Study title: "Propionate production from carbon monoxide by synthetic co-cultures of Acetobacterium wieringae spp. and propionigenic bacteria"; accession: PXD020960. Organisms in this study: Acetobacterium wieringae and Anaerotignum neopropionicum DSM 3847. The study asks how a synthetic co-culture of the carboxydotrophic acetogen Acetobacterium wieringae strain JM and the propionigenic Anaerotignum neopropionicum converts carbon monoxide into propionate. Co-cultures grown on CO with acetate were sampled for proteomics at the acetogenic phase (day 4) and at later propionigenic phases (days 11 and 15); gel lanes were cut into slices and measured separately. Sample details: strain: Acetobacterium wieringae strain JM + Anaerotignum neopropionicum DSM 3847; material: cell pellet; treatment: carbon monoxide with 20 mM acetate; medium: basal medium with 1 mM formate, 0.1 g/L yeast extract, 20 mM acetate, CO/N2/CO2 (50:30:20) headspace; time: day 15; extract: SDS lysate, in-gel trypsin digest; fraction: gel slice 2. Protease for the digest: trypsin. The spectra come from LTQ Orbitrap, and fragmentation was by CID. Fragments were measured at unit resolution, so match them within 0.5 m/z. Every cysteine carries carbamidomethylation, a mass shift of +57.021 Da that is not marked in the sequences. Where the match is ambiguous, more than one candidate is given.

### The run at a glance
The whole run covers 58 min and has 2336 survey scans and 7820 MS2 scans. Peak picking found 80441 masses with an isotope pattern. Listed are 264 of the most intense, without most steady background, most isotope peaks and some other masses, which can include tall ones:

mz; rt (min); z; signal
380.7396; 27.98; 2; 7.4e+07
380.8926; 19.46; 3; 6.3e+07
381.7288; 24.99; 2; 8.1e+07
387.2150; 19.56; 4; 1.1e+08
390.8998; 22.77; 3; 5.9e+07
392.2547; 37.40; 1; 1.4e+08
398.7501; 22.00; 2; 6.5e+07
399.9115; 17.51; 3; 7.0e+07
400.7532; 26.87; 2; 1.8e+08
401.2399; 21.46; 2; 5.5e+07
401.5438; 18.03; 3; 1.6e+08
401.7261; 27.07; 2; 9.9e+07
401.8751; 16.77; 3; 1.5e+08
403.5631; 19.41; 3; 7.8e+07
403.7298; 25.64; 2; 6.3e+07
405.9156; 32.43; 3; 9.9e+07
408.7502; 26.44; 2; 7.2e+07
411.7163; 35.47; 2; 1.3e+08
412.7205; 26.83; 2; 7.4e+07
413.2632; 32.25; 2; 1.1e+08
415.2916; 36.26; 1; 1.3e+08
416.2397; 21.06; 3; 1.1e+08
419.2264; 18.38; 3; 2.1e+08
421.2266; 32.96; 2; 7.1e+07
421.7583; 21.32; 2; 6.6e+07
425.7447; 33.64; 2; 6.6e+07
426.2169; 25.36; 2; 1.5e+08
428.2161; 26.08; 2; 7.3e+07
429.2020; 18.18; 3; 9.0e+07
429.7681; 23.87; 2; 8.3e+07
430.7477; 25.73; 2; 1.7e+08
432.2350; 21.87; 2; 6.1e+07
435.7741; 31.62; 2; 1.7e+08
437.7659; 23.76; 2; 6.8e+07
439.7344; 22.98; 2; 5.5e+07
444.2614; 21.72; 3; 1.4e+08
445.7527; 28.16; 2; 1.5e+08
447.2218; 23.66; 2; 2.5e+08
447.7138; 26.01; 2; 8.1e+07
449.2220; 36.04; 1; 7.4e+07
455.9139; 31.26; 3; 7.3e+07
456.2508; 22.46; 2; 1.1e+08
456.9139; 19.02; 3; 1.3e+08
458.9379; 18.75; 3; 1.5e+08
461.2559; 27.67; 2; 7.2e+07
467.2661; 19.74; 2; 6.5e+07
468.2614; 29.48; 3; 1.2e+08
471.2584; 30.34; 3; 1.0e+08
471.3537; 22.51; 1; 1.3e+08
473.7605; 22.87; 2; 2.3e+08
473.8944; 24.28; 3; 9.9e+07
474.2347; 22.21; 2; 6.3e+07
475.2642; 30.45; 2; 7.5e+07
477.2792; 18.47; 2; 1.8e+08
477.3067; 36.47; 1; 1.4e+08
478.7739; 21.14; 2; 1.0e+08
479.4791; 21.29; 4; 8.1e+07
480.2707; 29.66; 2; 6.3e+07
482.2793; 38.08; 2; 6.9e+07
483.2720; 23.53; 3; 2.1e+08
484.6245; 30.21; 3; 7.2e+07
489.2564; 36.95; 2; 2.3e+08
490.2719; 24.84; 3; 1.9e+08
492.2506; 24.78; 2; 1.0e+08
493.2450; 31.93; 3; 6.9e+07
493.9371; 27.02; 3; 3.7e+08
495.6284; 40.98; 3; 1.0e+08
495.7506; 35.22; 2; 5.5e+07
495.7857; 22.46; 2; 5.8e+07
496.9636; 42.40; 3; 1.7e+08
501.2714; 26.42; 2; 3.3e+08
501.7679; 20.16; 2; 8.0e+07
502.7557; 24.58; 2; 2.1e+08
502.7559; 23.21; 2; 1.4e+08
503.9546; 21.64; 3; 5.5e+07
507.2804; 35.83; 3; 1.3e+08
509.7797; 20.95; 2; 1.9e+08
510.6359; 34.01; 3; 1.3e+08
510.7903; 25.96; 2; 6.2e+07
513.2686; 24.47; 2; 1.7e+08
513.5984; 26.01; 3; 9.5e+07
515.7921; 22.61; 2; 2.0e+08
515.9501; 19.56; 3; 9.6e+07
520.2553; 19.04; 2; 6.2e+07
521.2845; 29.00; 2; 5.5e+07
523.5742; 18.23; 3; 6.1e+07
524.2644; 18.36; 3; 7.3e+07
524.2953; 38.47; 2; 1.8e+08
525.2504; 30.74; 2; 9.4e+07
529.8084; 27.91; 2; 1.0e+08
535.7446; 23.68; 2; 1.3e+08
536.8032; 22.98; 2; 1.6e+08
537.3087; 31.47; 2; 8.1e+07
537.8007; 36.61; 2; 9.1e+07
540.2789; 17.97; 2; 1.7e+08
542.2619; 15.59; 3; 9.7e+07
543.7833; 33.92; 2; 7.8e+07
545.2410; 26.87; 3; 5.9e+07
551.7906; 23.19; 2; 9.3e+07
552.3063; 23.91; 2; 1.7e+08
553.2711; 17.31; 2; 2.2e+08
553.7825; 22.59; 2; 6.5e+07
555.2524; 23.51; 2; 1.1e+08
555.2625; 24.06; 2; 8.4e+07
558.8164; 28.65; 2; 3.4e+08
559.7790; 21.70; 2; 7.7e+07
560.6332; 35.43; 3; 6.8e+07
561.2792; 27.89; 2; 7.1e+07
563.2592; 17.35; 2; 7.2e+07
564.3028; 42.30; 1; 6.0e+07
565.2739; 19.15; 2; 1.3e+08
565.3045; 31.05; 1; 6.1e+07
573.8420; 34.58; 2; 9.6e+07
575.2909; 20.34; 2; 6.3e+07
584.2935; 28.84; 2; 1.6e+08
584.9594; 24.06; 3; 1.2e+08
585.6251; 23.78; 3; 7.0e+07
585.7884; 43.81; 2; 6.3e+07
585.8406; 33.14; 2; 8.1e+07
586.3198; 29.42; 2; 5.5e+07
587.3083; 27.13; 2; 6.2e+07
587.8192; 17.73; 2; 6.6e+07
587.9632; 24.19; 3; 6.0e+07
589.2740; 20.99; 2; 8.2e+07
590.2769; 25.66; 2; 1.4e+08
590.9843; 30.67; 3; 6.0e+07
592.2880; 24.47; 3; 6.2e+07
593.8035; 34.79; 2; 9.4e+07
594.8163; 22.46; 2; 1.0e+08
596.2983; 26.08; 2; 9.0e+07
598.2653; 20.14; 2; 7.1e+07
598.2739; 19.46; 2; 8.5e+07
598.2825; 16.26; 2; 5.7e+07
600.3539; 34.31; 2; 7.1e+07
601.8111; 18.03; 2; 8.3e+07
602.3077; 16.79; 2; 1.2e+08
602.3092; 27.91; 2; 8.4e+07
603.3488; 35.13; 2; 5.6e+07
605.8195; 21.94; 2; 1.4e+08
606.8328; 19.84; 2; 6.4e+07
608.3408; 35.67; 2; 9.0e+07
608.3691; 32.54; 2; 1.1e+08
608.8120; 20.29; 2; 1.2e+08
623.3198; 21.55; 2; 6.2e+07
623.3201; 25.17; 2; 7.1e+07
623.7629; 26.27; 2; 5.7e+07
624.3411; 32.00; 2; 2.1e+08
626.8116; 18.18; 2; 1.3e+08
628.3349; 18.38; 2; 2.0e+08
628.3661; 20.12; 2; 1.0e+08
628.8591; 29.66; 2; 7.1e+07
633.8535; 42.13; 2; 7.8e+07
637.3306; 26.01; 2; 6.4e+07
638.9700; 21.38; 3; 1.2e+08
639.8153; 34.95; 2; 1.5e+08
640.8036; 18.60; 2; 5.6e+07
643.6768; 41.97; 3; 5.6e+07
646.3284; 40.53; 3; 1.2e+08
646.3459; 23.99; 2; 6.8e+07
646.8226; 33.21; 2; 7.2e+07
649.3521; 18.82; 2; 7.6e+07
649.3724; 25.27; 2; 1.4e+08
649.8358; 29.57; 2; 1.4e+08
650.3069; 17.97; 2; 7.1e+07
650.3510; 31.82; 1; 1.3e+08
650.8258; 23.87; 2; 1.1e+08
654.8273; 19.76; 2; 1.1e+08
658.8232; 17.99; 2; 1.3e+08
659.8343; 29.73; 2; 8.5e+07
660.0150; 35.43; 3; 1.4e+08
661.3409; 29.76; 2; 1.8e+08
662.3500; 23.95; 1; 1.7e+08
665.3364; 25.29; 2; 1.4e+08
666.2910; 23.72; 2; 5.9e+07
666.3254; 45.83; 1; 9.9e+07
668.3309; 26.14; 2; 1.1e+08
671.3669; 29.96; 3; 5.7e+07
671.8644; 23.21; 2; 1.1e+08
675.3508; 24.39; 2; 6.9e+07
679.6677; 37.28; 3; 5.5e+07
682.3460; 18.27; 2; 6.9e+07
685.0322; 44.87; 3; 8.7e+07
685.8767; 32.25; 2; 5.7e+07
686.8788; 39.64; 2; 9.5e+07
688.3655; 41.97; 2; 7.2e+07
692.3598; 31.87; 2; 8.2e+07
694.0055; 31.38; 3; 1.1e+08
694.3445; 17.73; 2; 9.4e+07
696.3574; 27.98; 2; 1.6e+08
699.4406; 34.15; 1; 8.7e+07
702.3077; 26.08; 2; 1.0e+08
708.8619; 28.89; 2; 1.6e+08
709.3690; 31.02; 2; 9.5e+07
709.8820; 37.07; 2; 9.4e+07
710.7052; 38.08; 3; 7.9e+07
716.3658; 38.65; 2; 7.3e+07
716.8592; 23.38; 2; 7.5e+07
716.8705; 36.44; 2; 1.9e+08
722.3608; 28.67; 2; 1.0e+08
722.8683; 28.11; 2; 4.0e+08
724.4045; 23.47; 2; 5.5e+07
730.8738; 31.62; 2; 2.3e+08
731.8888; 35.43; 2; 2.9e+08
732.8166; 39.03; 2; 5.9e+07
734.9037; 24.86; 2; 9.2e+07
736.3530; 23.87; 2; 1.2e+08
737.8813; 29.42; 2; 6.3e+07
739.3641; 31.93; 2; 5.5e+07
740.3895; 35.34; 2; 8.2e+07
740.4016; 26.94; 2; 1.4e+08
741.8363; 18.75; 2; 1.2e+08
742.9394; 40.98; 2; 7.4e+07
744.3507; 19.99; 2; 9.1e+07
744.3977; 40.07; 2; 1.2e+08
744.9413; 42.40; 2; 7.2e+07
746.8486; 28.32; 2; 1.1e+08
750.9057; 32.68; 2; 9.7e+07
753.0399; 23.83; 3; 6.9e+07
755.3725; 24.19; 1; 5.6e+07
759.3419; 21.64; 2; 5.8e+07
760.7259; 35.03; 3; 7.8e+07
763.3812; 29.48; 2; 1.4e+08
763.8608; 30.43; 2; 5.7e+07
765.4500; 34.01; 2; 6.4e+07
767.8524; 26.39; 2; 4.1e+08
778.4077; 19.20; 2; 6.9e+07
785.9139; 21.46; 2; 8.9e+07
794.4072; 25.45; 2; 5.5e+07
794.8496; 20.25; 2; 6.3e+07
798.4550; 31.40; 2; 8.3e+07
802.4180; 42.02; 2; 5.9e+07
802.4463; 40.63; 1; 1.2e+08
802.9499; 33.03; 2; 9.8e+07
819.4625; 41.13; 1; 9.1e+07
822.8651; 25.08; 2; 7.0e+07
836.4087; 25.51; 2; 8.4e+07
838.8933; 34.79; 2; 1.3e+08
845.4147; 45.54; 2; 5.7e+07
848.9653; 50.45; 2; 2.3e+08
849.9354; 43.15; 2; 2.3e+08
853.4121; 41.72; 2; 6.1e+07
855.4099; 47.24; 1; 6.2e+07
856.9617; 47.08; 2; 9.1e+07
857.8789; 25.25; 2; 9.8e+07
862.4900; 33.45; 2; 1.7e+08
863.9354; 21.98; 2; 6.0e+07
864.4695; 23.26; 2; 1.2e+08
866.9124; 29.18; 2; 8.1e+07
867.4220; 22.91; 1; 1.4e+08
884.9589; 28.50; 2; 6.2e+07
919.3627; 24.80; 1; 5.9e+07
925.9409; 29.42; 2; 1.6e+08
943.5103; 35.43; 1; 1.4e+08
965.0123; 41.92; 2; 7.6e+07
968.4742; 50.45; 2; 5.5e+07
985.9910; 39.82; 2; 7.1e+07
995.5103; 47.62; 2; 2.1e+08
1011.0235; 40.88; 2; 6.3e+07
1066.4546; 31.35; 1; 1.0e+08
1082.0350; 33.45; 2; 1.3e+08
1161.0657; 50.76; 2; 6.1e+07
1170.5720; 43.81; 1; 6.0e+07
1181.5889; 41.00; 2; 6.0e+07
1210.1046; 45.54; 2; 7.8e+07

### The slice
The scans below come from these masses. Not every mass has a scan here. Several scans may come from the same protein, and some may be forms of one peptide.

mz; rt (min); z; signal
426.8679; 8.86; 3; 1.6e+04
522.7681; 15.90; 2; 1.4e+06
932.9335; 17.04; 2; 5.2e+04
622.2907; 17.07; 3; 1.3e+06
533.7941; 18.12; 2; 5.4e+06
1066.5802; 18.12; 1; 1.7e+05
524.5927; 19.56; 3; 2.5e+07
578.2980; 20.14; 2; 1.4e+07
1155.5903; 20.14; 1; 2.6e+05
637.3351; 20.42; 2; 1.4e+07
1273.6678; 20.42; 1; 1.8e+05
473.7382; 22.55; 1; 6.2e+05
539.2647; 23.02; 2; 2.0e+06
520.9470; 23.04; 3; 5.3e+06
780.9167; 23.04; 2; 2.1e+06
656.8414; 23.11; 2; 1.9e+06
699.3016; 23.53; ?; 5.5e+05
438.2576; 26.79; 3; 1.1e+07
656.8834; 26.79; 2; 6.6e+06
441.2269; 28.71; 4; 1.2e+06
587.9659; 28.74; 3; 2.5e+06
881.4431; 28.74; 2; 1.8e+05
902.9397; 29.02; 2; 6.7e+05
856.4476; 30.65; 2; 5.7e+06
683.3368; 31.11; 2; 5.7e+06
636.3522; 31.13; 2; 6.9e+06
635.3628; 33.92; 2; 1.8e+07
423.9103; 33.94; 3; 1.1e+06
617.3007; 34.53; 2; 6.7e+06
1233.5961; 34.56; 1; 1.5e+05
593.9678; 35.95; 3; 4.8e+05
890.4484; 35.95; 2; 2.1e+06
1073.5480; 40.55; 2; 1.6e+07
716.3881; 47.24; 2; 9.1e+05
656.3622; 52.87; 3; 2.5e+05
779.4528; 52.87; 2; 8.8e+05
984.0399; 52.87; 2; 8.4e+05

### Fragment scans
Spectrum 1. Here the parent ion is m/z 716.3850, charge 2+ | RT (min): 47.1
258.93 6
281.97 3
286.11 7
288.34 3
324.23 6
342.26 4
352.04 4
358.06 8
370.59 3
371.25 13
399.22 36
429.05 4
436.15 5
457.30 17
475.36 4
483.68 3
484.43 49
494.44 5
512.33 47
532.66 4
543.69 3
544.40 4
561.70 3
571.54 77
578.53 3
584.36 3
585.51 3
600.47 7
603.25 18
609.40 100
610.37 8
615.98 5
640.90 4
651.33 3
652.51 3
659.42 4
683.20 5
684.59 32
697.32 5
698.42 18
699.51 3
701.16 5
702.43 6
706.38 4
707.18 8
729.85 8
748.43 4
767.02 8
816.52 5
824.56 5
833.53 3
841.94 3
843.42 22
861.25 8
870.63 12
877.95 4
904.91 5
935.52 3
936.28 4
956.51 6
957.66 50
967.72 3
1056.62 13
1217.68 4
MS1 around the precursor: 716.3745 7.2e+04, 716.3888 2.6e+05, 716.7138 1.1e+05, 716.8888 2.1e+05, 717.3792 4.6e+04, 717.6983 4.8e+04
Interpretation: EM(ox)VVSWLPSVLR (confidence 99%)
From: Multifunctional cyclase-dehydratase-3-O-methyl transferase TcmN (tcmN_2, A0A136WCP6, Anaerotignum neopropionicum)
Interpreted peaks: y2 at 288.34 | b4-H2O at 457.30 | b4 at 475.36 | b5-H2O at 544.40 | y5 at 571.54 | y6 at 684.59 | b6 at 748.43 | a7 at 833.53 | b7-H2O at 843.42 | y7 at 870.63 | y8 at 957.66 | y9 at 1056.62

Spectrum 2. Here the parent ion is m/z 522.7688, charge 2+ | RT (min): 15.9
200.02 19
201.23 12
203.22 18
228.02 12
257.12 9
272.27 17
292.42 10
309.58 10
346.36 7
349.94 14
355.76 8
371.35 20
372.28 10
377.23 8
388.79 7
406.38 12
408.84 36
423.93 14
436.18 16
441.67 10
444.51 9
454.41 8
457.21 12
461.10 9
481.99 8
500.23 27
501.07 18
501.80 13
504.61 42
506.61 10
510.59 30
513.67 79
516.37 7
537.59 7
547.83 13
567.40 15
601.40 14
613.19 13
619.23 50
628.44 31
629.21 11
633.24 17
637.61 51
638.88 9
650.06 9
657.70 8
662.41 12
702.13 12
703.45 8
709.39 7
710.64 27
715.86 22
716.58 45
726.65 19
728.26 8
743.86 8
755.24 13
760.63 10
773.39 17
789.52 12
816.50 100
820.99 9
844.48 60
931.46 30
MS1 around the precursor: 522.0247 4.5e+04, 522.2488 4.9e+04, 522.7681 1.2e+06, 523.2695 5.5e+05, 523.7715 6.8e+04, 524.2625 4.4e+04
Interpretation: ISGADTEVPR (confidence 99%)
From: histidine kinase (cheA_2, A0A136WBT0, Anaerotignum neopropionicum)
Interpreted peaks: y2 at 272.27 | y3 at 371.35 | y4 at 500.23 | parent-H2O^2 at 513.67 | y5 at 601.40 | y6 at 716.58 | b8 at 773.39 | y8 at 844.48 | y9 at 931.46

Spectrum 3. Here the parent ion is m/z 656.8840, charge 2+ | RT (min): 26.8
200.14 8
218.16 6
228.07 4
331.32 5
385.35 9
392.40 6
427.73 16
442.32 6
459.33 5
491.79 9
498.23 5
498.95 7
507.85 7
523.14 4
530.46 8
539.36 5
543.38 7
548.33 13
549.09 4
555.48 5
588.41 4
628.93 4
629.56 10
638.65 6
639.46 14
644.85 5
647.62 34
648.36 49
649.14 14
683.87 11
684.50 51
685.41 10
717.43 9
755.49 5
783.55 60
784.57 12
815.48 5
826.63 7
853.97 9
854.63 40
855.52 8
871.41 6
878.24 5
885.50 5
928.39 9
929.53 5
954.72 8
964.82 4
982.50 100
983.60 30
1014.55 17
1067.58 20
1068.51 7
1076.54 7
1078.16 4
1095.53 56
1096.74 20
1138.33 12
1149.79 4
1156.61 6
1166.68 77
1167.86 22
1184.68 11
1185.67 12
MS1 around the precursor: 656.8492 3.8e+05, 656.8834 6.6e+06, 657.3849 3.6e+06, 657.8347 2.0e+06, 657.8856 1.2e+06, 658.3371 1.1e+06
Interpretation: RVEIGEVAQLAK (confidence 99%)
From: Polyribonucleotide nucleotidyltransferase (pnp, A0A1F2PEK1, Acetobacterium wieringae)
Interpreted peaks: y2-H2O at 200.14 | y2 at 218.16 | y3 at 331.32 | b3 at 385.35 | b8^2 at 427.73 | y4-NH3 at 442.32 | y4 at 459.33 | b9^2 at 491.79 | b4 at 498.23 | y5 at 530.46 | b10^2 at 548.33 | b5 at 555.48 | y6 at 629.56 | parent-H2O^2 at 648.36 | b6 at 684.50 | b6 13C at 685.41 | a7 at 755.49 | b7 at 783.55 | b7 13C at 784.57 | y8 at 815.48 | a8 at 826.63 | b8 at 854.63 | b8 13C at 855.52 | y9 at 928.39 | y9 13C at 929.53 | b9 at 982.50 | b9 13C at 983.60 | a10 at 1067.58 | b10 at 1095.53 | b11-NH3 at 1149.79 | y11 at 1156.61 | b11 at 1166.68 | b11 13C at 1167.86

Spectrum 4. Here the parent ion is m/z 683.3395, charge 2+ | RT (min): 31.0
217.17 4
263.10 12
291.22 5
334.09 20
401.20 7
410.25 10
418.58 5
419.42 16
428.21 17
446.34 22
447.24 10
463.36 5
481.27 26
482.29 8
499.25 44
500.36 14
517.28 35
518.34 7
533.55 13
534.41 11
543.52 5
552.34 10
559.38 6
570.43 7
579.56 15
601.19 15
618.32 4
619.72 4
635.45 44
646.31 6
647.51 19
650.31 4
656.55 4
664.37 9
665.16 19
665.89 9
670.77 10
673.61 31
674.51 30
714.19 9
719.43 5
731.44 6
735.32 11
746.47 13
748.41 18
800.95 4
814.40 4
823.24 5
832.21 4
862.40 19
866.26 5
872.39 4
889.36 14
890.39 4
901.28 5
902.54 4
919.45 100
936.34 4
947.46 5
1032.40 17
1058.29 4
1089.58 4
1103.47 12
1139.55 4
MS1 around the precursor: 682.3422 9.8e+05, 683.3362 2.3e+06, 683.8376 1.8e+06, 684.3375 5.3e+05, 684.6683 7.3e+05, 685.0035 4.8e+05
Interpretation: FDALGNLTDGAGSK (confidence 99%)
From: Flagellar hook protein FlgE (FXB42_08600, A0A5D0WNK6, Acetobacterium wieringae)
Interpreted peaks: y2-NH3 at 217.17 | b2 at 263.10 | y3 at 291.22 | b3 at 334.09 | y5-H2O at 401.20 | y5 or a4 at 419.42 | y12^2 at 552.34 | b6-NH3 at 601.19 | y7 at 635.45 | y8 at 748.41 | b8-H2O at 814.40 | y9 at 862.40 | y10-NH3 at 902.54 | y10 at 919.45 | b9 at 947.46 | y11 at 1032.40 | y12 at 1103.47

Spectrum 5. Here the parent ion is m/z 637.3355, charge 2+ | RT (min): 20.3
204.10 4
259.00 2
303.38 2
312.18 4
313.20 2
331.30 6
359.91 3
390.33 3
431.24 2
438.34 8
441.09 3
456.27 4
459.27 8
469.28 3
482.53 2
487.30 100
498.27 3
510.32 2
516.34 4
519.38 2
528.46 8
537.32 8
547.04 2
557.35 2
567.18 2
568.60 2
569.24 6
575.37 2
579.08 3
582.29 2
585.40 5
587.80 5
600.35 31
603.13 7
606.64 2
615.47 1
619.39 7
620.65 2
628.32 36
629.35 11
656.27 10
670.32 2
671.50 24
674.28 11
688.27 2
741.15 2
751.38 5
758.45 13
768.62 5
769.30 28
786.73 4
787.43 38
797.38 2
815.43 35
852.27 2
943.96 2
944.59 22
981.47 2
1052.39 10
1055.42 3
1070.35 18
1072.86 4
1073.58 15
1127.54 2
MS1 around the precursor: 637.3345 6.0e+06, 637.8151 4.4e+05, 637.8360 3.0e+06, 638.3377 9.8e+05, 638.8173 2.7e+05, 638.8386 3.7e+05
Interpretation: VTEEGSALPSVGK (confidence 99%)
From: Fe(3+)-citrate-binding protein YfmC (yfmC_2, A0A136WB60, Anaerotignum neopropionicum)
Interpreted peaks: y2 at 204.10 | b3-H2O at 312.18 | y4 at 390.33 | b4 at 459.27 | y5-H2O at 469.28 | y5 at 487.30 | b5-H2O at 498.27 | b5 at 516.34 | y11^2 at 537.32 | b6-H2O at 585.40 | y12^2 at 587.80 | y6 at 600.35 | b6 at 603.13 | parent-H2O^2 at 628.32 | b7-H2O at 656.27 | y7 at 671.50 | b7 at 674.28 | y8 at 758.45 | b8-H2O at 769.30 | b8 at 787.43 | y9-H2O at 797.38 | y9 at 815.43 | y10 at 944.59 | y11 at 1073.58 | b12 at 1127.54

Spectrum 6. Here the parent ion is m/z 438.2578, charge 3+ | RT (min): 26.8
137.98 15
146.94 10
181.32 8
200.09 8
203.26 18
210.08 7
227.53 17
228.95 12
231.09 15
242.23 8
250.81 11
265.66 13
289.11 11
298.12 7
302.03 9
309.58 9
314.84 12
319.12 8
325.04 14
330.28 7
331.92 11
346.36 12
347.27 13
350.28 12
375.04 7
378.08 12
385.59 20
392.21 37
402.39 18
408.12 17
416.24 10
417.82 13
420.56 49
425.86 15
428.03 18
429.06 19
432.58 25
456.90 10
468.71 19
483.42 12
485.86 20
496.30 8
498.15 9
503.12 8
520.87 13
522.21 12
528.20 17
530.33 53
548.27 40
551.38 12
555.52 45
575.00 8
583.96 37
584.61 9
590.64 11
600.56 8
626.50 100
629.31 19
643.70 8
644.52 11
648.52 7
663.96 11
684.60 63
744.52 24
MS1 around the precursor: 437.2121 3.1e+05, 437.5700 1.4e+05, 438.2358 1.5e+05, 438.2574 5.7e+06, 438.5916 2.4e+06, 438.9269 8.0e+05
Same neutral mass as scan 3, in a different charge state and at about the same time. The peaks in common include that scan's b5, b6, b8^2, b10^2 and y5.
Interpretation: RVEIGEVAQLAK (confidence 99%)
From: Polyribonucleotide nucleotidyltransferase (pnp, A0A1F2PEK1, Acetobacterium wieringae)
Interpreted peaks: b7^2 at 392.21 | b8^2 at 428.03 | parent-H2O^3 at 432.58 | y5 at 530.33 | b10^2 at 548.27 | b5 at 555.52 | b11^2 at 583.96 | b6 at 684.60

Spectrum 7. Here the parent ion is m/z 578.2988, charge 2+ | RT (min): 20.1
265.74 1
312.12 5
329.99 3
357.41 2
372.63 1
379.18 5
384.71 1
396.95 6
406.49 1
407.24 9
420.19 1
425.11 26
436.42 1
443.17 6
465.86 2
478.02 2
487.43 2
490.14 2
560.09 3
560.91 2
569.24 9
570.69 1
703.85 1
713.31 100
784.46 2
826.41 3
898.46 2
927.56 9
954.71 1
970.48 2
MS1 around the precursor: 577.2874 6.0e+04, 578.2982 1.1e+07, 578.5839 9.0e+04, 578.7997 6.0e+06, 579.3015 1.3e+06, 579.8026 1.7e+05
Interpretation: EVTIPEDPQK (confidence 99%)
From: Fe(3+)-citrate-binding protein YfmC (yfmC_2, A0A136WB60, Anaerotignum neopropionicum)
Interpreted peaks: b3-H2O at 312.12 | b3 at 329.99 | y6^2 at 357.41 | b4-H2O at 425.11 | b4 at 443.17 | y4 at 487.43 | parent-H2O^2 at 569.24 | y6 at 713.31 | y7 at 826.41 | y8 at 927.56

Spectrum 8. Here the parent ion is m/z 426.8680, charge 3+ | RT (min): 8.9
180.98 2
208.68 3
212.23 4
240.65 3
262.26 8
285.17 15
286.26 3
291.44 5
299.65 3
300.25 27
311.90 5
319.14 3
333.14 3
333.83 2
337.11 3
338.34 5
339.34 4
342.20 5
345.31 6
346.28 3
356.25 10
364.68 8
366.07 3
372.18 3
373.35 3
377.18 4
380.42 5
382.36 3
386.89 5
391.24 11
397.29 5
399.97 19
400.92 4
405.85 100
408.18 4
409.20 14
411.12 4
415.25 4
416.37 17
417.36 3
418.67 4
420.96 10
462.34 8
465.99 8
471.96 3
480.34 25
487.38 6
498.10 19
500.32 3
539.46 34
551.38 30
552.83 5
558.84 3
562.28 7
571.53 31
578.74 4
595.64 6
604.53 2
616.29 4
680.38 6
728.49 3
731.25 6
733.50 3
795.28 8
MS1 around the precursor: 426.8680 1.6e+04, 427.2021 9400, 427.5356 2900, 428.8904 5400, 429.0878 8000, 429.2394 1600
Interpretation: HFAKDEAAM(ox)SR (confidence 99%)
From: Tetrahydromethanopterin S-methyltransferase subunit H (ACWI_08990, A0A1F2PL57, Acetobacterium wieringae)
Interpreted peaks: y2 at 262.26 | b2 at 285.17 | b5^2 at 300.25 | b3 at 356.25 | b6^2 at 364.68 | y3-H2O or b7-H2O^2 at 391.24 | y3 at 409.20 | parent-H2O^3 at 420.96 | y8^2 or y4-H2O at 462.34 | y4 at 480.34 | y9^2 at 498.10 | y5 at 551.38 | b10^2 at 552.83 | y10^2 at 571.53 | y6 at 680.38 | b6 at 728.49

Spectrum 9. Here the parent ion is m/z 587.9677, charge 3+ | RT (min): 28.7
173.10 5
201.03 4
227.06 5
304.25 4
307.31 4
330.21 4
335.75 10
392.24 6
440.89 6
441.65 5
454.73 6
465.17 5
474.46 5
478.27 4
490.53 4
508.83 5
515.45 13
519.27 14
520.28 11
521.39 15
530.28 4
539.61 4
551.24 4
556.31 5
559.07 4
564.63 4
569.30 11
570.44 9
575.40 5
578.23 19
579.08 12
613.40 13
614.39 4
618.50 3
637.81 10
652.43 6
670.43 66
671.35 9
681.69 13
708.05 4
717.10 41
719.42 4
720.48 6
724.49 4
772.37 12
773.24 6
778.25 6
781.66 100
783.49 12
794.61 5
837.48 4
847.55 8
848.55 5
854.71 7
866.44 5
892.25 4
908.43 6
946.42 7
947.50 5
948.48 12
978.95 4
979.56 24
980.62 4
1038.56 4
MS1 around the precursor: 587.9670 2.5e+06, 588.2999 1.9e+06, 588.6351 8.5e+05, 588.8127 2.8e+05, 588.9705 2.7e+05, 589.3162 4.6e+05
Interpretation: SLEASHVIAAIGGDHER (confidence 99%)
From: Cysteine desulfurase (iscS_3, A0A1F2PHN3, Acetobacterium wieringae)
Interpreted peaks: y2 at 304.25 | b3 at 330.21 | y6^2 at 335.75 | b10^2 at 490.53 | y15^3 at 521.39 | y4 at 556.31 | y11^2 at 569.30 | b12^2 at 575.40 | y5 at 613.40 | y5 13C at 614.39 | y12^2 at 637.81 | y6 at 670.43 | y6 13C at 671.35 | y13^2 at 681.69 | y14^2 at 717.10 | b7 at 724.49 | y15^2 at 781.66 | y7 at 783.49 | b16^2 at 794.61 | y8 at 854.71 | b10 at 979.56 | b10 13C at 980.62 | y10 at 1038.56

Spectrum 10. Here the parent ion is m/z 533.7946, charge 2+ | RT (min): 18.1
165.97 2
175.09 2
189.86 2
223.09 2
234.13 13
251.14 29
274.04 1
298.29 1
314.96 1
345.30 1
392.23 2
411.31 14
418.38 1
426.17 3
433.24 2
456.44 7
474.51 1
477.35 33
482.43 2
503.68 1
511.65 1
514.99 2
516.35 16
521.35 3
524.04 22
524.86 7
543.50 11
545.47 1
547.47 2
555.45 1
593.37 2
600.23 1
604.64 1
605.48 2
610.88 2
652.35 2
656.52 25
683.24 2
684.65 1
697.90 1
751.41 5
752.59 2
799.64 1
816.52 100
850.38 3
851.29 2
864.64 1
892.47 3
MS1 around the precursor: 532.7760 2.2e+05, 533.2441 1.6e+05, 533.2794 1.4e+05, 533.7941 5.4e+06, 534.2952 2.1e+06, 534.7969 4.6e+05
Interpretation: IHCISPAIR (confidence 99%)
From: Carbon monoxide dehydrogenase (FXB42_03310, A0A5D0WWA0, Acetobacterium wieringae)
Interpreted peaks: a2 at 223.09 | b2-NH3 at 234.13 | b2 at 251.14 | b3 at 411.31 | y4 at 456.44 | y8^2 at 477.35 | y5 at 543.50 | y6 at 656.52 | a7 at 751.41 | y7 at 816.52 | b8 at 892.47

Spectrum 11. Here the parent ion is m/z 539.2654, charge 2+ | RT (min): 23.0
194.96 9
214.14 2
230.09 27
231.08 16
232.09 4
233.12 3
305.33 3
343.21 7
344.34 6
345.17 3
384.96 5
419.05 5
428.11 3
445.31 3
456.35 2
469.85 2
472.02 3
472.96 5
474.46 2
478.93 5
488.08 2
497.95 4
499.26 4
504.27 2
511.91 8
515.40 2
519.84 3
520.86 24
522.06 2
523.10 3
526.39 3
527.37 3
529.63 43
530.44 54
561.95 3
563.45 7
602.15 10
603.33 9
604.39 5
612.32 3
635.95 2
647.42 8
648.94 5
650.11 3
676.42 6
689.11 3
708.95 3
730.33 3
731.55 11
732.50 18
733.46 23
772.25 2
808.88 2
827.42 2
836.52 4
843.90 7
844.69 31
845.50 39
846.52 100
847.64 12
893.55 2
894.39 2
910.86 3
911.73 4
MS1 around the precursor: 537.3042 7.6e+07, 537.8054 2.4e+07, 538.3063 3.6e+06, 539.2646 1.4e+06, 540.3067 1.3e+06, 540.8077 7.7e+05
Interpretation: none found

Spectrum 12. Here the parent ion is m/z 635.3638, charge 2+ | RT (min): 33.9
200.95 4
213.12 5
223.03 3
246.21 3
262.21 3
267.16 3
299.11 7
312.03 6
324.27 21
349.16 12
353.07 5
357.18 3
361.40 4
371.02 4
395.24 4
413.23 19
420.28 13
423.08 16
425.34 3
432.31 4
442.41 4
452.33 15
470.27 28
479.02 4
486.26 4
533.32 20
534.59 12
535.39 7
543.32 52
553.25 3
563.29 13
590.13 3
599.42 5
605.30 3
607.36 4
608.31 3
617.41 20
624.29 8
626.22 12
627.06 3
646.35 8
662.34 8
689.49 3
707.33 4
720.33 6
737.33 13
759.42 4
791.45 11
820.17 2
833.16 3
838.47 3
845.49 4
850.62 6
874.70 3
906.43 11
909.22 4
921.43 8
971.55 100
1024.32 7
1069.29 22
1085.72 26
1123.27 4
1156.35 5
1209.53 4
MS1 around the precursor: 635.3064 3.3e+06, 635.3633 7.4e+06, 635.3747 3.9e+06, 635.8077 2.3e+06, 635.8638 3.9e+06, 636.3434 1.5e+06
Interpretation: ALNPDLIIASSR (confidence 99%)
From: Fe(3+)-citrate-binding protein YfmC (yfmC_2, A0A136WB60, Anaerotignum neopropionicum)
Interpreted peaks: y2 at 262.21 | b3 at 299.11 | y3 at 349.16 | y4 at 420.28 | y9^2 at 486.26 | y5 at 533.32 | y10^2 at 543.32 | b6-NH3 at 607.36 | b6 at 624.29 | parent-H2O^2 at 626.22 | y6 at 646.35 | b7-NH3 at 720.33 | b7 at 737.33 | y7 at 759.42 | b9 at 921.43 | y9 at 971.55 | y10 at 1085.72

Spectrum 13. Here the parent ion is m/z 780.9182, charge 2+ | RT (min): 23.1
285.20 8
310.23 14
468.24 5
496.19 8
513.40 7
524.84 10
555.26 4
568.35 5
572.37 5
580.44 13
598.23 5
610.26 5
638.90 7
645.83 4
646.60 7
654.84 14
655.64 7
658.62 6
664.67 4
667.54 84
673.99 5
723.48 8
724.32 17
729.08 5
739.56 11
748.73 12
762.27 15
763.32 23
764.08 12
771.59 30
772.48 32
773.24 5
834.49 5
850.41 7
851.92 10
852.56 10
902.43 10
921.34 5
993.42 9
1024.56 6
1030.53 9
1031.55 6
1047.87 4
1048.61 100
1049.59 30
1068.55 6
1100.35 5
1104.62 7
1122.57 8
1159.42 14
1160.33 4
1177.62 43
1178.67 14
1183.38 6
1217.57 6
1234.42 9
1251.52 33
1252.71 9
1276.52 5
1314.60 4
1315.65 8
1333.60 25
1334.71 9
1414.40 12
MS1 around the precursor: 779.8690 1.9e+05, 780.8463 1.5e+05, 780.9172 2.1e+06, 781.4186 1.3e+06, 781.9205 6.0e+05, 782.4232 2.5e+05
Interpretation: NIGVEPVGKVEEYK (confidence 99%)
From: Fe(3+)-citrate-binding protein YfmC (yfmC_2, A0A136WB60, Anaerotignum neopropionicum)
Interpreted peaks: b3 at 285.20 | y2 at 310.23 | b5-NH3 at 496.19 | b5 at 513.40 | y9^2 at 524.84 | y4 at 568.35 | y10-H2O^2 at 580.44 | b6 at 610.26 | y11^2 at 638.90 | y5 or y12^2 at 667.54 | y13^2 at 724.32 | y7-H2O at 834.49 | y7 at 852.56 | b10 at 993.42 | y9-H2O at 1030.53 | y9 at 1048.61 | y9 13C at 1049.59 | b11-H2O at 1104.62 | b11 at 1122.57 | y10 at 1177.62 | y10 13C at 1178.67 | b12 at 1251.52 | b12 13C at 1252.71 | y11 at 1276.52 | y12-H2O at 1315.65 | y12 at 1333.60 | y12 13C at 1334.71

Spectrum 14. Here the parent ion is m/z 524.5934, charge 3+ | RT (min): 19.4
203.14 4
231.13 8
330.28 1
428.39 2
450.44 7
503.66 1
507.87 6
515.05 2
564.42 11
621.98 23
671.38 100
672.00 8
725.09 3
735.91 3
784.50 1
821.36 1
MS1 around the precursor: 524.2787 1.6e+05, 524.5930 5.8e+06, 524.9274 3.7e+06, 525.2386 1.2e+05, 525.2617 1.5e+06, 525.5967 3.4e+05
Interpretation: unassigned

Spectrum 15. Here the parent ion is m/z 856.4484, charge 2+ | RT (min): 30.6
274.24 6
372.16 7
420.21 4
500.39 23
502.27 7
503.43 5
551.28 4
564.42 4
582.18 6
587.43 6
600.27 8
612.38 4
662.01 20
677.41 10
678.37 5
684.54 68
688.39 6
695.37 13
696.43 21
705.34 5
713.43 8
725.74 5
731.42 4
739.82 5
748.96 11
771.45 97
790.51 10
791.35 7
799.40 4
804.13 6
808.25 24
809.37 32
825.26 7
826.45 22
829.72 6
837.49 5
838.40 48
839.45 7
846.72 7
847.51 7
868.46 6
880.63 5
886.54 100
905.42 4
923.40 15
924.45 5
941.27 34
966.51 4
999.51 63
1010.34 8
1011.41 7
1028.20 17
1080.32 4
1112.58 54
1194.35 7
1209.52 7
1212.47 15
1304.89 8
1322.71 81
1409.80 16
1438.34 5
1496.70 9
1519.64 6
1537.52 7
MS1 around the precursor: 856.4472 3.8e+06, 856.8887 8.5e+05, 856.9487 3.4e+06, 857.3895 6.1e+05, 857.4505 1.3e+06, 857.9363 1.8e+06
Interpretation: NTSSPILLDSPSPEVR (confidence 99%)
From: Tetrahydromethanopterin S-methyltransferase subunit H (ACWI_08990, A0A1F2PL57, Acetobacterium wieringae)
Interpreted peaks: y2 at 274.24 | b4-H2O at 372.16 | y4 or y9^2 at 500.39 | b6-H2O at 582.18 | y5 at 587.43 | b6 at 600.27 | y12^2 at 662.01 | y6 at 684.54 | b7-H2O at 695.37 | b7-NH3 at 696.43 | y13^2 at 705.34 | b7 at 713.43 | y14^2 at 748.96 | y7 at 771.45 | y15-H2O^2 at 790.51 | y15^2 at 799.40 | b8-NH3 at 809.37 | b8 at 826.45 | y8-H2O at 868.46 | y8 at 886.54 | b9-H2O at 923.40 | b9 at 941.27 | y9 at 999.51 | b10-H2O at 1010.34 | y10 at 1112.58 | b12 at 1212.47 | y12 at 1322.71 | y13 at 1409.80 | y14 at 1496.70 | b15-H2O at 1519.64

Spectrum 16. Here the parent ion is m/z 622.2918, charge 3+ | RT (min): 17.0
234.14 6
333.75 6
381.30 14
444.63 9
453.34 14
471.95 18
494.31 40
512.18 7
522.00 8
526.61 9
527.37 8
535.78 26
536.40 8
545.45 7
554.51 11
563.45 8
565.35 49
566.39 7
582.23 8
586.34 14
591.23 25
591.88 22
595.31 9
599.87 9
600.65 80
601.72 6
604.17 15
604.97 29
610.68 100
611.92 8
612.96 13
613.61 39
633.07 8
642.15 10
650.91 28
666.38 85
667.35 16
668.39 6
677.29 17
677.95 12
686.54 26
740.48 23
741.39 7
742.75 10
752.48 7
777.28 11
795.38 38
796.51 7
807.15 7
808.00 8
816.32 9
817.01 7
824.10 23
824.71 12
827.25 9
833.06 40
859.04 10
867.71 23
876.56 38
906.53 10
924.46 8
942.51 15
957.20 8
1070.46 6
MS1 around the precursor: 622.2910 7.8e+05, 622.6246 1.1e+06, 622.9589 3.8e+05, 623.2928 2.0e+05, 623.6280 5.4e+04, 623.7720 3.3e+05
Interpretation: ISDSHTVSDQETALM(ox)SK (confidence 99%)
From: Fructose-1,6-bisphosphatase class 3 (fbp, A0A1F2PKD9, Acetobacterium wieringae)
Interpreted peaks: y2 at 234.14 | y6^2 at 333.75 | y3 at 381.30 | b9^2 at 471.95 | y4 at 494.31 | b10^2 at 535.78 | y10^2 at 563.45 | y5 at 565.35 | y5 13C at 566.39 | b11^2 at 600.65 | y11^2 at 612.96 | b12^2 at 650.91 | y6 at 666.38 | y6 13C at 667.35 | b13^2 at 686.54 | b7 at 740.48 | b7 13C at 741.39 | b14^2 at 742.75 | y7 at 795.38 | y7 13C at 796.51 | b15^2 at 816.32 | y15-H2O^2 at 824.10 | y15^2 at 833.06 | y16^2 at 876.56 | b9-H2O at 924.46 | b9 at 942.51 | b10 at 1070.46

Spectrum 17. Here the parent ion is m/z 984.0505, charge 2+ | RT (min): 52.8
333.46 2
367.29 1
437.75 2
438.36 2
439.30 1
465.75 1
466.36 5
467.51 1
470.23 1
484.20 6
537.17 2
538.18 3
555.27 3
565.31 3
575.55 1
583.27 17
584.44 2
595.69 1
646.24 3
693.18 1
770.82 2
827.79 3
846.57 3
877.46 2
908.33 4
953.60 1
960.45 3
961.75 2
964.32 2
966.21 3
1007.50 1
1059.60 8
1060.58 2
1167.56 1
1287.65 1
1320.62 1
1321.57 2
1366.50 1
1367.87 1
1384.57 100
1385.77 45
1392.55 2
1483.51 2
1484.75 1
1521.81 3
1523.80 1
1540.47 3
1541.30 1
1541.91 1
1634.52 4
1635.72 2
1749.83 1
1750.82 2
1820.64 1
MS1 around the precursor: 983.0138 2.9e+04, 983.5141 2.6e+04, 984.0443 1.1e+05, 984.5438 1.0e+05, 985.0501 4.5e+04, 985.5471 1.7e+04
Interpretation: VDVLGVPEVVNSLAELDAK (confidence 90%)
From: AmmeMemoRadiSam system protein A (amrA, A0A5D0WJ05, Acetobacterium wieringae)
Interpreted peaks: b5-H2O at 466.36 | b5-H2O 13C at 467.51 | b5 at 484.20 | a6 at 555.27 | b6-H2O at 565.31 | b6 at 583.27 | b6 13C at 584.44 | y6 at 646.24 | y16^2 at 827.79 | y8 at 846.57 | b9 at 908.33 | y9 at 960.45 | y10 at 1059.60 | y10 13C at 1060.58 | y13 at 1384.57 | y13 13C at 1385.77 | b15 at 1521.81

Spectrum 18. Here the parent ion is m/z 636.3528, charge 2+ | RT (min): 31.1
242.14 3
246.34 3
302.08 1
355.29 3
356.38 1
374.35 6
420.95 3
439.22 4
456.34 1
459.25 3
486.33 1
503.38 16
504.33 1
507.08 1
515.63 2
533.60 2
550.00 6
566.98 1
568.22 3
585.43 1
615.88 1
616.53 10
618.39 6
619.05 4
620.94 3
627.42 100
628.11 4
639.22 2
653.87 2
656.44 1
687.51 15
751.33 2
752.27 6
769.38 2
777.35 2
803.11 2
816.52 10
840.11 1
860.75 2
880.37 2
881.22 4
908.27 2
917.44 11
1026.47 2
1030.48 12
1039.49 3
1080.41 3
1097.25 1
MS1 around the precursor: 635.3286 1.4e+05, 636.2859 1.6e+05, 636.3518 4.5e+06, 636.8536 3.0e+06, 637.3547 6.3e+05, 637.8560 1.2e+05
Interpretation: QILTEALEQAR (confidence 99%)
From: Polyribonucleotide nucleotidyltransferase (pnp, A0A1F2PEK1, Acetobacterium wieringae)
Interpreted peaks: b2 at 242.14 | y2 at 246.34 | b3 at 355.29 | y3 at 374.35 | b4-NH3 at 439.22 | y8^2 at 459.25 | y4 at 503.38 | y4 13C at 504.33 | y5 at 616.53 | parent-H2O^2 at 627.42 | y6 at 687.51 | b7 at 769.38 | y7 at 816.52 | y8 at 917.44 | y9 at 1030.48

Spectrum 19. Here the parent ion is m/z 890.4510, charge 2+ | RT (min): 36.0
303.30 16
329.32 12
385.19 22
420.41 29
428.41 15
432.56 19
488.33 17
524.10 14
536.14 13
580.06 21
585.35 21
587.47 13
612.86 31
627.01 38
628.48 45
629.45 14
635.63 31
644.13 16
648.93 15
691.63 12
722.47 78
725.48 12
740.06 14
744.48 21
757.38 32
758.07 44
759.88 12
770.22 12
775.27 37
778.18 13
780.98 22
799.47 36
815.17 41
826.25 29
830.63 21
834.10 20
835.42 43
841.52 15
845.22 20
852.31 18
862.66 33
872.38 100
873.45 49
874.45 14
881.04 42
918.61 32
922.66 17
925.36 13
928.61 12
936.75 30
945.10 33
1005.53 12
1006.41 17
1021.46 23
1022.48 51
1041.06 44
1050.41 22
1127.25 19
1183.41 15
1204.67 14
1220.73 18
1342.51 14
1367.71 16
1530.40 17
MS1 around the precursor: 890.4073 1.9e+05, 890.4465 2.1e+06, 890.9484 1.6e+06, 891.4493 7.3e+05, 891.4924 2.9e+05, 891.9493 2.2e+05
Interpretation: VASIDMLNTISSGASTGR (confidence 90%)
From: Flagellar hook protein FlgE (FXB42_08600, A0A5D0WNK6, Acetobacterium wieringae)
Interpreted peaks: y4 at 420.41 | y7 at 635.63 | y8 at 722.47 | y9 at 835.42 | parent-H2O^2 at 881.04 | b9-NH3 at 928.61 | y10 at 936.75 | y11 at 1050.41

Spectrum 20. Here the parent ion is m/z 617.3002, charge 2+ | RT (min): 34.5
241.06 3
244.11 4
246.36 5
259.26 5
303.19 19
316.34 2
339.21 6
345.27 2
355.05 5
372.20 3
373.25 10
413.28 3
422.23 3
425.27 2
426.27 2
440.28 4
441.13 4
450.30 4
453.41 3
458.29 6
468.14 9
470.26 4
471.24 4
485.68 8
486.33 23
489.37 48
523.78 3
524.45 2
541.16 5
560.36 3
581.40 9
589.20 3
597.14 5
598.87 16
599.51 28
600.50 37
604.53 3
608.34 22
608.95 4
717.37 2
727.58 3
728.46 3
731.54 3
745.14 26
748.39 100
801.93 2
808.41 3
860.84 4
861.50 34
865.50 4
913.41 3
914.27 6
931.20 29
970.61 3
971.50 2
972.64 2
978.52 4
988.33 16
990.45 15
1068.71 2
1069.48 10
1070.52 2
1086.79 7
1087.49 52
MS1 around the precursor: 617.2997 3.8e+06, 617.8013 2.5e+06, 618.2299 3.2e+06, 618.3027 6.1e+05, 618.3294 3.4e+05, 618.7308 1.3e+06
Interpretation: GGEELMQWGVK (confidence 99%)
From: Carbon monoxide dehydrogenase (FXB42_03310, A0A5D0WWA0, Acetobacterium wieringae)
Interpreted peaks: b3 at 244.11 | y2 at 246.36 | y3 at 303.19 | a4 at 345.27 | b4-H2O at 355.05 | b4 at 373.25 | b5-H2O at 468.14 | b5 at 486.33 | y4 at 489.37 | parent-H2O^2 at 608.34 | a7 at 717.37 | b7 at 745.14 | y6 at 748.39 | y7 at 861.50 | b8-H2O at 913.41 | b8 at 931.20 | b9 at 988.33 | y8 at 990.45 | b10-H2O at 1069.48 | b10 at 1087.49

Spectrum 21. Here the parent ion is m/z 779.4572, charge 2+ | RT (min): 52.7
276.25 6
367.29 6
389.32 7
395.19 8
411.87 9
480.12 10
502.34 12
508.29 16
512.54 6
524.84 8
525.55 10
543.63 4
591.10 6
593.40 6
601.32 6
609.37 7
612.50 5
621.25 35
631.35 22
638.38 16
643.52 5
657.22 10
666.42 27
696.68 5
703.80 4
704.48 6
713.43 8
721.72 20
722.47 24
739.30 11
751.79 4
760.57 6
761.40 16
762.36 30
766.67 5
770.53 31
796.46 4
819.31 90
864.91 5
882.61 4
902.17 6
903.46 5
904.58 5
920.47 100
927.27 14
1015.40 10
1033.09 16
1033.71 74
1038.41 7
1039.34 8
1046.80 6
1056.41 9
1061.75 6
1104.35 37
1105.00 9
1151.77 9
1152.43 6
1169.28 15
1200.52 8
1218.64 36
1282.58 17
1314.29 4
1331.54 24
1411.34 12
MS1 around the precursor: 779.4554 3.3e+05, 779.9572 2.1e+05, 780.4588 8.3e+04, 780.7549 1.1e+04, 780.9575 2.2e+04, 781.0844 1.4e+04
Interpretation: LLLNALTGMELLEK (confidence 90%)
From: Multifunctional cyclase-dehydratase-3-O-methyl transferase TcmN (tcmN_2, A0A136WCP6, Anaerotignum neopropionicum)
Interpreted peaks: y2 at 276.25 | y3 at 389.32 | y4 at 502.34 | b5-NH3 or y9-H2O^2 at 508.29 | b6-NH3 at 621.25 | y5 at 631.35 | b6 at 638.38 | y12-H2O^2 at 657.22 | y12^2 at 666.42 | b7 at 739.30 | y6 at 762.36 | parent-H2O^2 at 770.53 | b8 at 796.46 | y7 at 819.31 | y8-NH3 at 903.46 | y8 at 920.47 | b9 at 927.27 | y9-H2O at 1015.40 | y9 at 1033.71 | b10-H2O at 1038.41 | b10-NH3 at 1039.34 | b10 at 1056.41 | y10 at 1104.35 | b11-NH3 at 1152.43 | b11 at 1169.28 | y11-H2O at 1200.52 | y11 at 1218.64 | b12 at 1282.58 | y12 at 1331.54

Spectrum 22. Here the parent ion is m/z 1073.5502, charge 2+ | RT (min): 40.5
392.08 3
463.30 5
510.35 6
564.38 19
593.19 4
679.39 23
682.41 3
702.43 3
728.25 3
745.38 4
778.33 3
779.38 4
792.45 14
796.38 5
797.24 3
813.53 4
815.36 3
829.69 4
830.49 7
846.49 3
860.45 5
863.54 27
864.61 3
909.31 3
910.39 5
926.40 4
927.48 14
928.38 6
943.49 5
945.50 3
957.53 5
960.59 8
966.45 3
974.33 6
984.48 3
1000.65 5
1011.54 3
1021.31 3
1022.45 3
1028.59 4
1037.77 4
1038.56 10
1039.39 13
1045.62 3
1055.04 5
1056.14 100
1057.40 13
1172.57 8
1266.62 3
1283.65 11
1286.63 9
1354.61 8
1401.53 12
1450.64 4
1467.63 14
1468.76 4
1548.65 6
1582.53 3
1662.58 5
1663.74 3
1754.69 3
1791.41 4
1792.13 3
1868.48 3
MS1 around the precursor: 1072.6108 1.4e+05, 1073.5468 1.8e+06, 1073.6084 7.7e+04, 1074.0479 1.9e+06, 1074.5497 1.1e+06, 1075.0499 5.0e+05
Interpretation: ILQENFDNVPIALDTANMK (confidence 50%); LLQENFDNVPIALDTANMK (confidence 50%)
From: Carbon monoxide dehydrogenase (FXB42_03310, A0A5D0WWA0, Acetobacterium wieringae)
Interpreted peaks, taking the likeliest candidate: y3 at 392.08 | y4 at 463.30 | y5 at 564.38 | y6 at 679.39 | b6-NH3 at 728.25 | b6 at 745.38 | y7 at 792.45 | y8-NH3 at 846.49 | b7 at 860.45 | y8 at 863.54 | y8 13C at 864.61 | b8-NH3 at 957.53 | y17^2 at 960.59 | b8 at 974.33 | y11 at 1172.57 | b11-NH3 at 1266.62 | b11 at 1283.65 | y12 at 1286.63 | b12 at 1354.61 | y13 at 1401.53 | b13-NH3 at 1450.64 | b13 at 1467.63 | b13 13C at 1468.76 | y14 at 1548.65 | b16 at 1754.69

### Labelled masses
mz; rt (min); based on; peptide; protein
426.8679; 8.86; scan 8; HFAKDEAAM(ox)SR; Tetrahydromethanopterin S-methyltransferase subunit H (A0A1F2PL57)
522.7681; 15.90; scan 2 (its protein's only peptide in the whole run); ISGADTEVPR; histidine kinase (A0A136WBT0) (rests on one peptide)
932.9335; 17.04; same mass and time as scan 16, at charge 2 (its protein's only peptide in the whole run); ISDSHTVSDQETALM(ox)SK; fbp (rests on one peptide)
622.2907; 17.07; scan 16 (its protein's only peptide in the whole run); ISDSHTVSDQETALM(ox)SK; fbp (rests on one peptide)
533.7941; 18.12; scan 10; IHCISPAIR; Carbon monoxide dehydrogenase (A0A5D0WWA0)
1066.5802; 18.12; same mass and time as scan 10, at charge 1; IHCISPAIR; Carbon monoxide dehydrogenase (A0A5D0WWA0)
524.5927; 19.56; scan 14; no label; -
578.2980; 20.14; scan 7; EVTIPEDPQK; Fe(3+)-citrate-binding protein YfmC (A0A136WB60)
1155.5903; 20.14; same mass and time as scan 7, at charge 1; EVTIPEDPQK; Fe(3+)-citrate-binding protein YfmC (A0A136WB60)
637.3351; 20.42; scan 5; VTEEGSALPSVGK; Fe(3+)-citrate-binding protein YfmC (A0A136WB60)
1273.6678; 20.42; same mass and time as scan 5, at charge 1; VTEEGSALPSVGK; Fe(3+)-citrate-binding protein YfmC (A0A136WB60)
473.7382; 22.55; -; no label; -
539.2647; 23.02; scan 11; no label; -
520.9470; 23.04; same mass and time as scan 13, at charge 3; NIGVEPVGKVEEYK; Fe(3+)-citrate-binding protein YfmC (A0A136WB60)
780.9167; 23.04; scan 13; NIGVEPVGKVEEYK; Fe(3+)-citrate-binding protein YfmC (A0A136WB60)
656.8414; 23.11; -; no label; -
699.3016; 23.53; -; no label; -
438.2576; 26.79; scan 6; RVEIGEVAQLAK; pnp
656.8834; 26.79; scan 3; RVEIGEVAQLAK; pnp
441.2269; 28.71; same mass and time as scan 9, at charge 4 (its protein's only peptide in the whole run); SLEASHVIAAIGGDHER; Cysteine desulfurase (A0A1F2PHN3) (rests on one peptide)
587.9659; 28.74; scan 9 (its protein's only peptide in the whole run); SLEASHVIAAIGGDHER; Cysteine desulfurase (A0A1F2PHN3) (rests on one peptide)
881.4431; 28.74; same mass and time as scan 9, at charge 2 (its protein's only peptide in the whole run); SLEASHVIAAIGGDHER; Cysteine desulfurase (A0A1F2PHN3) (rests on one peptide)
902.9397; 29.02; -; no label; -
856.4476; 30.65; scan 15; NTSSPILLDSPSPEVR; Tetrahydromethanopterin S-methyltransferase subunit H (A0A1F2PL57)
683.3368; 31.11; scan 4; FDALGNLTDGAGSK; Flagellar hook protein FlgE (A0A5D0WNK6)
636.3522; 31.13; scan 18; QILTEALEQAR; pnp
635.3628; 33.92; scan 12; ALNPDLIIASSR; Fe(3+)-citrate-binding protein YfmC (A0A136WB60)
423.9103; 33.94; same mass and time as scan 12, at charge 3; ALNPDLIIASSR; Fe(3+)-citrate-binding protein YfmC (A0A136WB60)
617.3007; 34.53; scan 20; GGEELMQWGVK; Carbon monoxide dehydrogenase (A0A5D0WWA0)
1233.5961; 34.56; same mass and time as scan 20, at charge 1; GGEELMQWGVK; Carbon monoxide dehydrogenase (A0A5D0WWA0)
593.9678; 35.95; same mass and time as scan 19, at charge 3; VASIDMLNTISSGASTGR; Flagellar hook protein FlgE (A0A5D0WNK6)
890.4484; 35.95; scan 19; VASIDMLNTISSGASTGR; Flagellar hook protein FlgE (A0A5D0WNK6)
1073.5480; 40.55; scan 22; ILQENFDNVPIALDTANMK (I or L uncertain); Carbon monoxide dehydrogenase (A0A5D0WWA0)
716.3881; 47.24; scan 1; EM(ox)VVSWLPSVLR; Multifunctional cyclase-dehydratase-3-O-methyl transferase TcmN (A0A136WCP6)
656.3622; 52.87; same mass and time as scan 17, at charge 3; VDVLGVPEVVNSLAELDAK; amrA
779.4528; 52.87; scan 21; LLLNALTGMELLEK; Multifunctional cyclase-dehydratase-3-O-methyl transferase TcmN (A0A136WCP6)
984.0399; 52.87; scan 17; VDVLGVPEVVNSLAELDAK; amrA

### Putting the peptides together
- Scans 1 and 21: 2 peptides of Multifunctional cyclase-dehydratase-3-O-methyl transferase TcmN (tcmN_2, A0A136WCP6, Anaerotignum neopropionicum). These scans cover residues 61-74 and 287-298 of its 340 residues.
- Scans 3, 6 and 18: 2 peptides of Polyribonucleotide nucleotidyltransferase (pnp, A0A1F2PEK1, Acetobacterium wieringae). These scans cover residues 14-25 and 513-523 of its 692 residues.
- Scans 4 and 19: 2 peptides of Flagellar hook protein FlgE (FXB42_08600, A0A5D0WNK6, Acetobacterium wieringae). These scans cover residues 73-90 and 121-134 of its 500 residues.
- Scans 5, 7, 12 and 13: 4 peptides of Fe(3+)-citrate-binding protein YfmC (yfmC_2, A0A136WB60, Anaerotignum neopropionicum). These scans cover residues 63-72, 86-112 and 123-134 of its 332 residues.
- Scans 8 and 15: 2 peptides of Tetrahydromethanopterin S-methyltransferase subunit H (ACWI_08990, A0A1F2PL57, Acetobacterium wieringae). These scans cover residues 94-109 and 115-125 of its 306 residues.
- Scans 10, 20 and 22: 3 peptides of Carbon monoxide dehydrogenase (FXB42_03310, A0A5D0WWA0, Acetobacterium wieringae). These scans cover residues 11-19 and 55-84 of its 261 residues.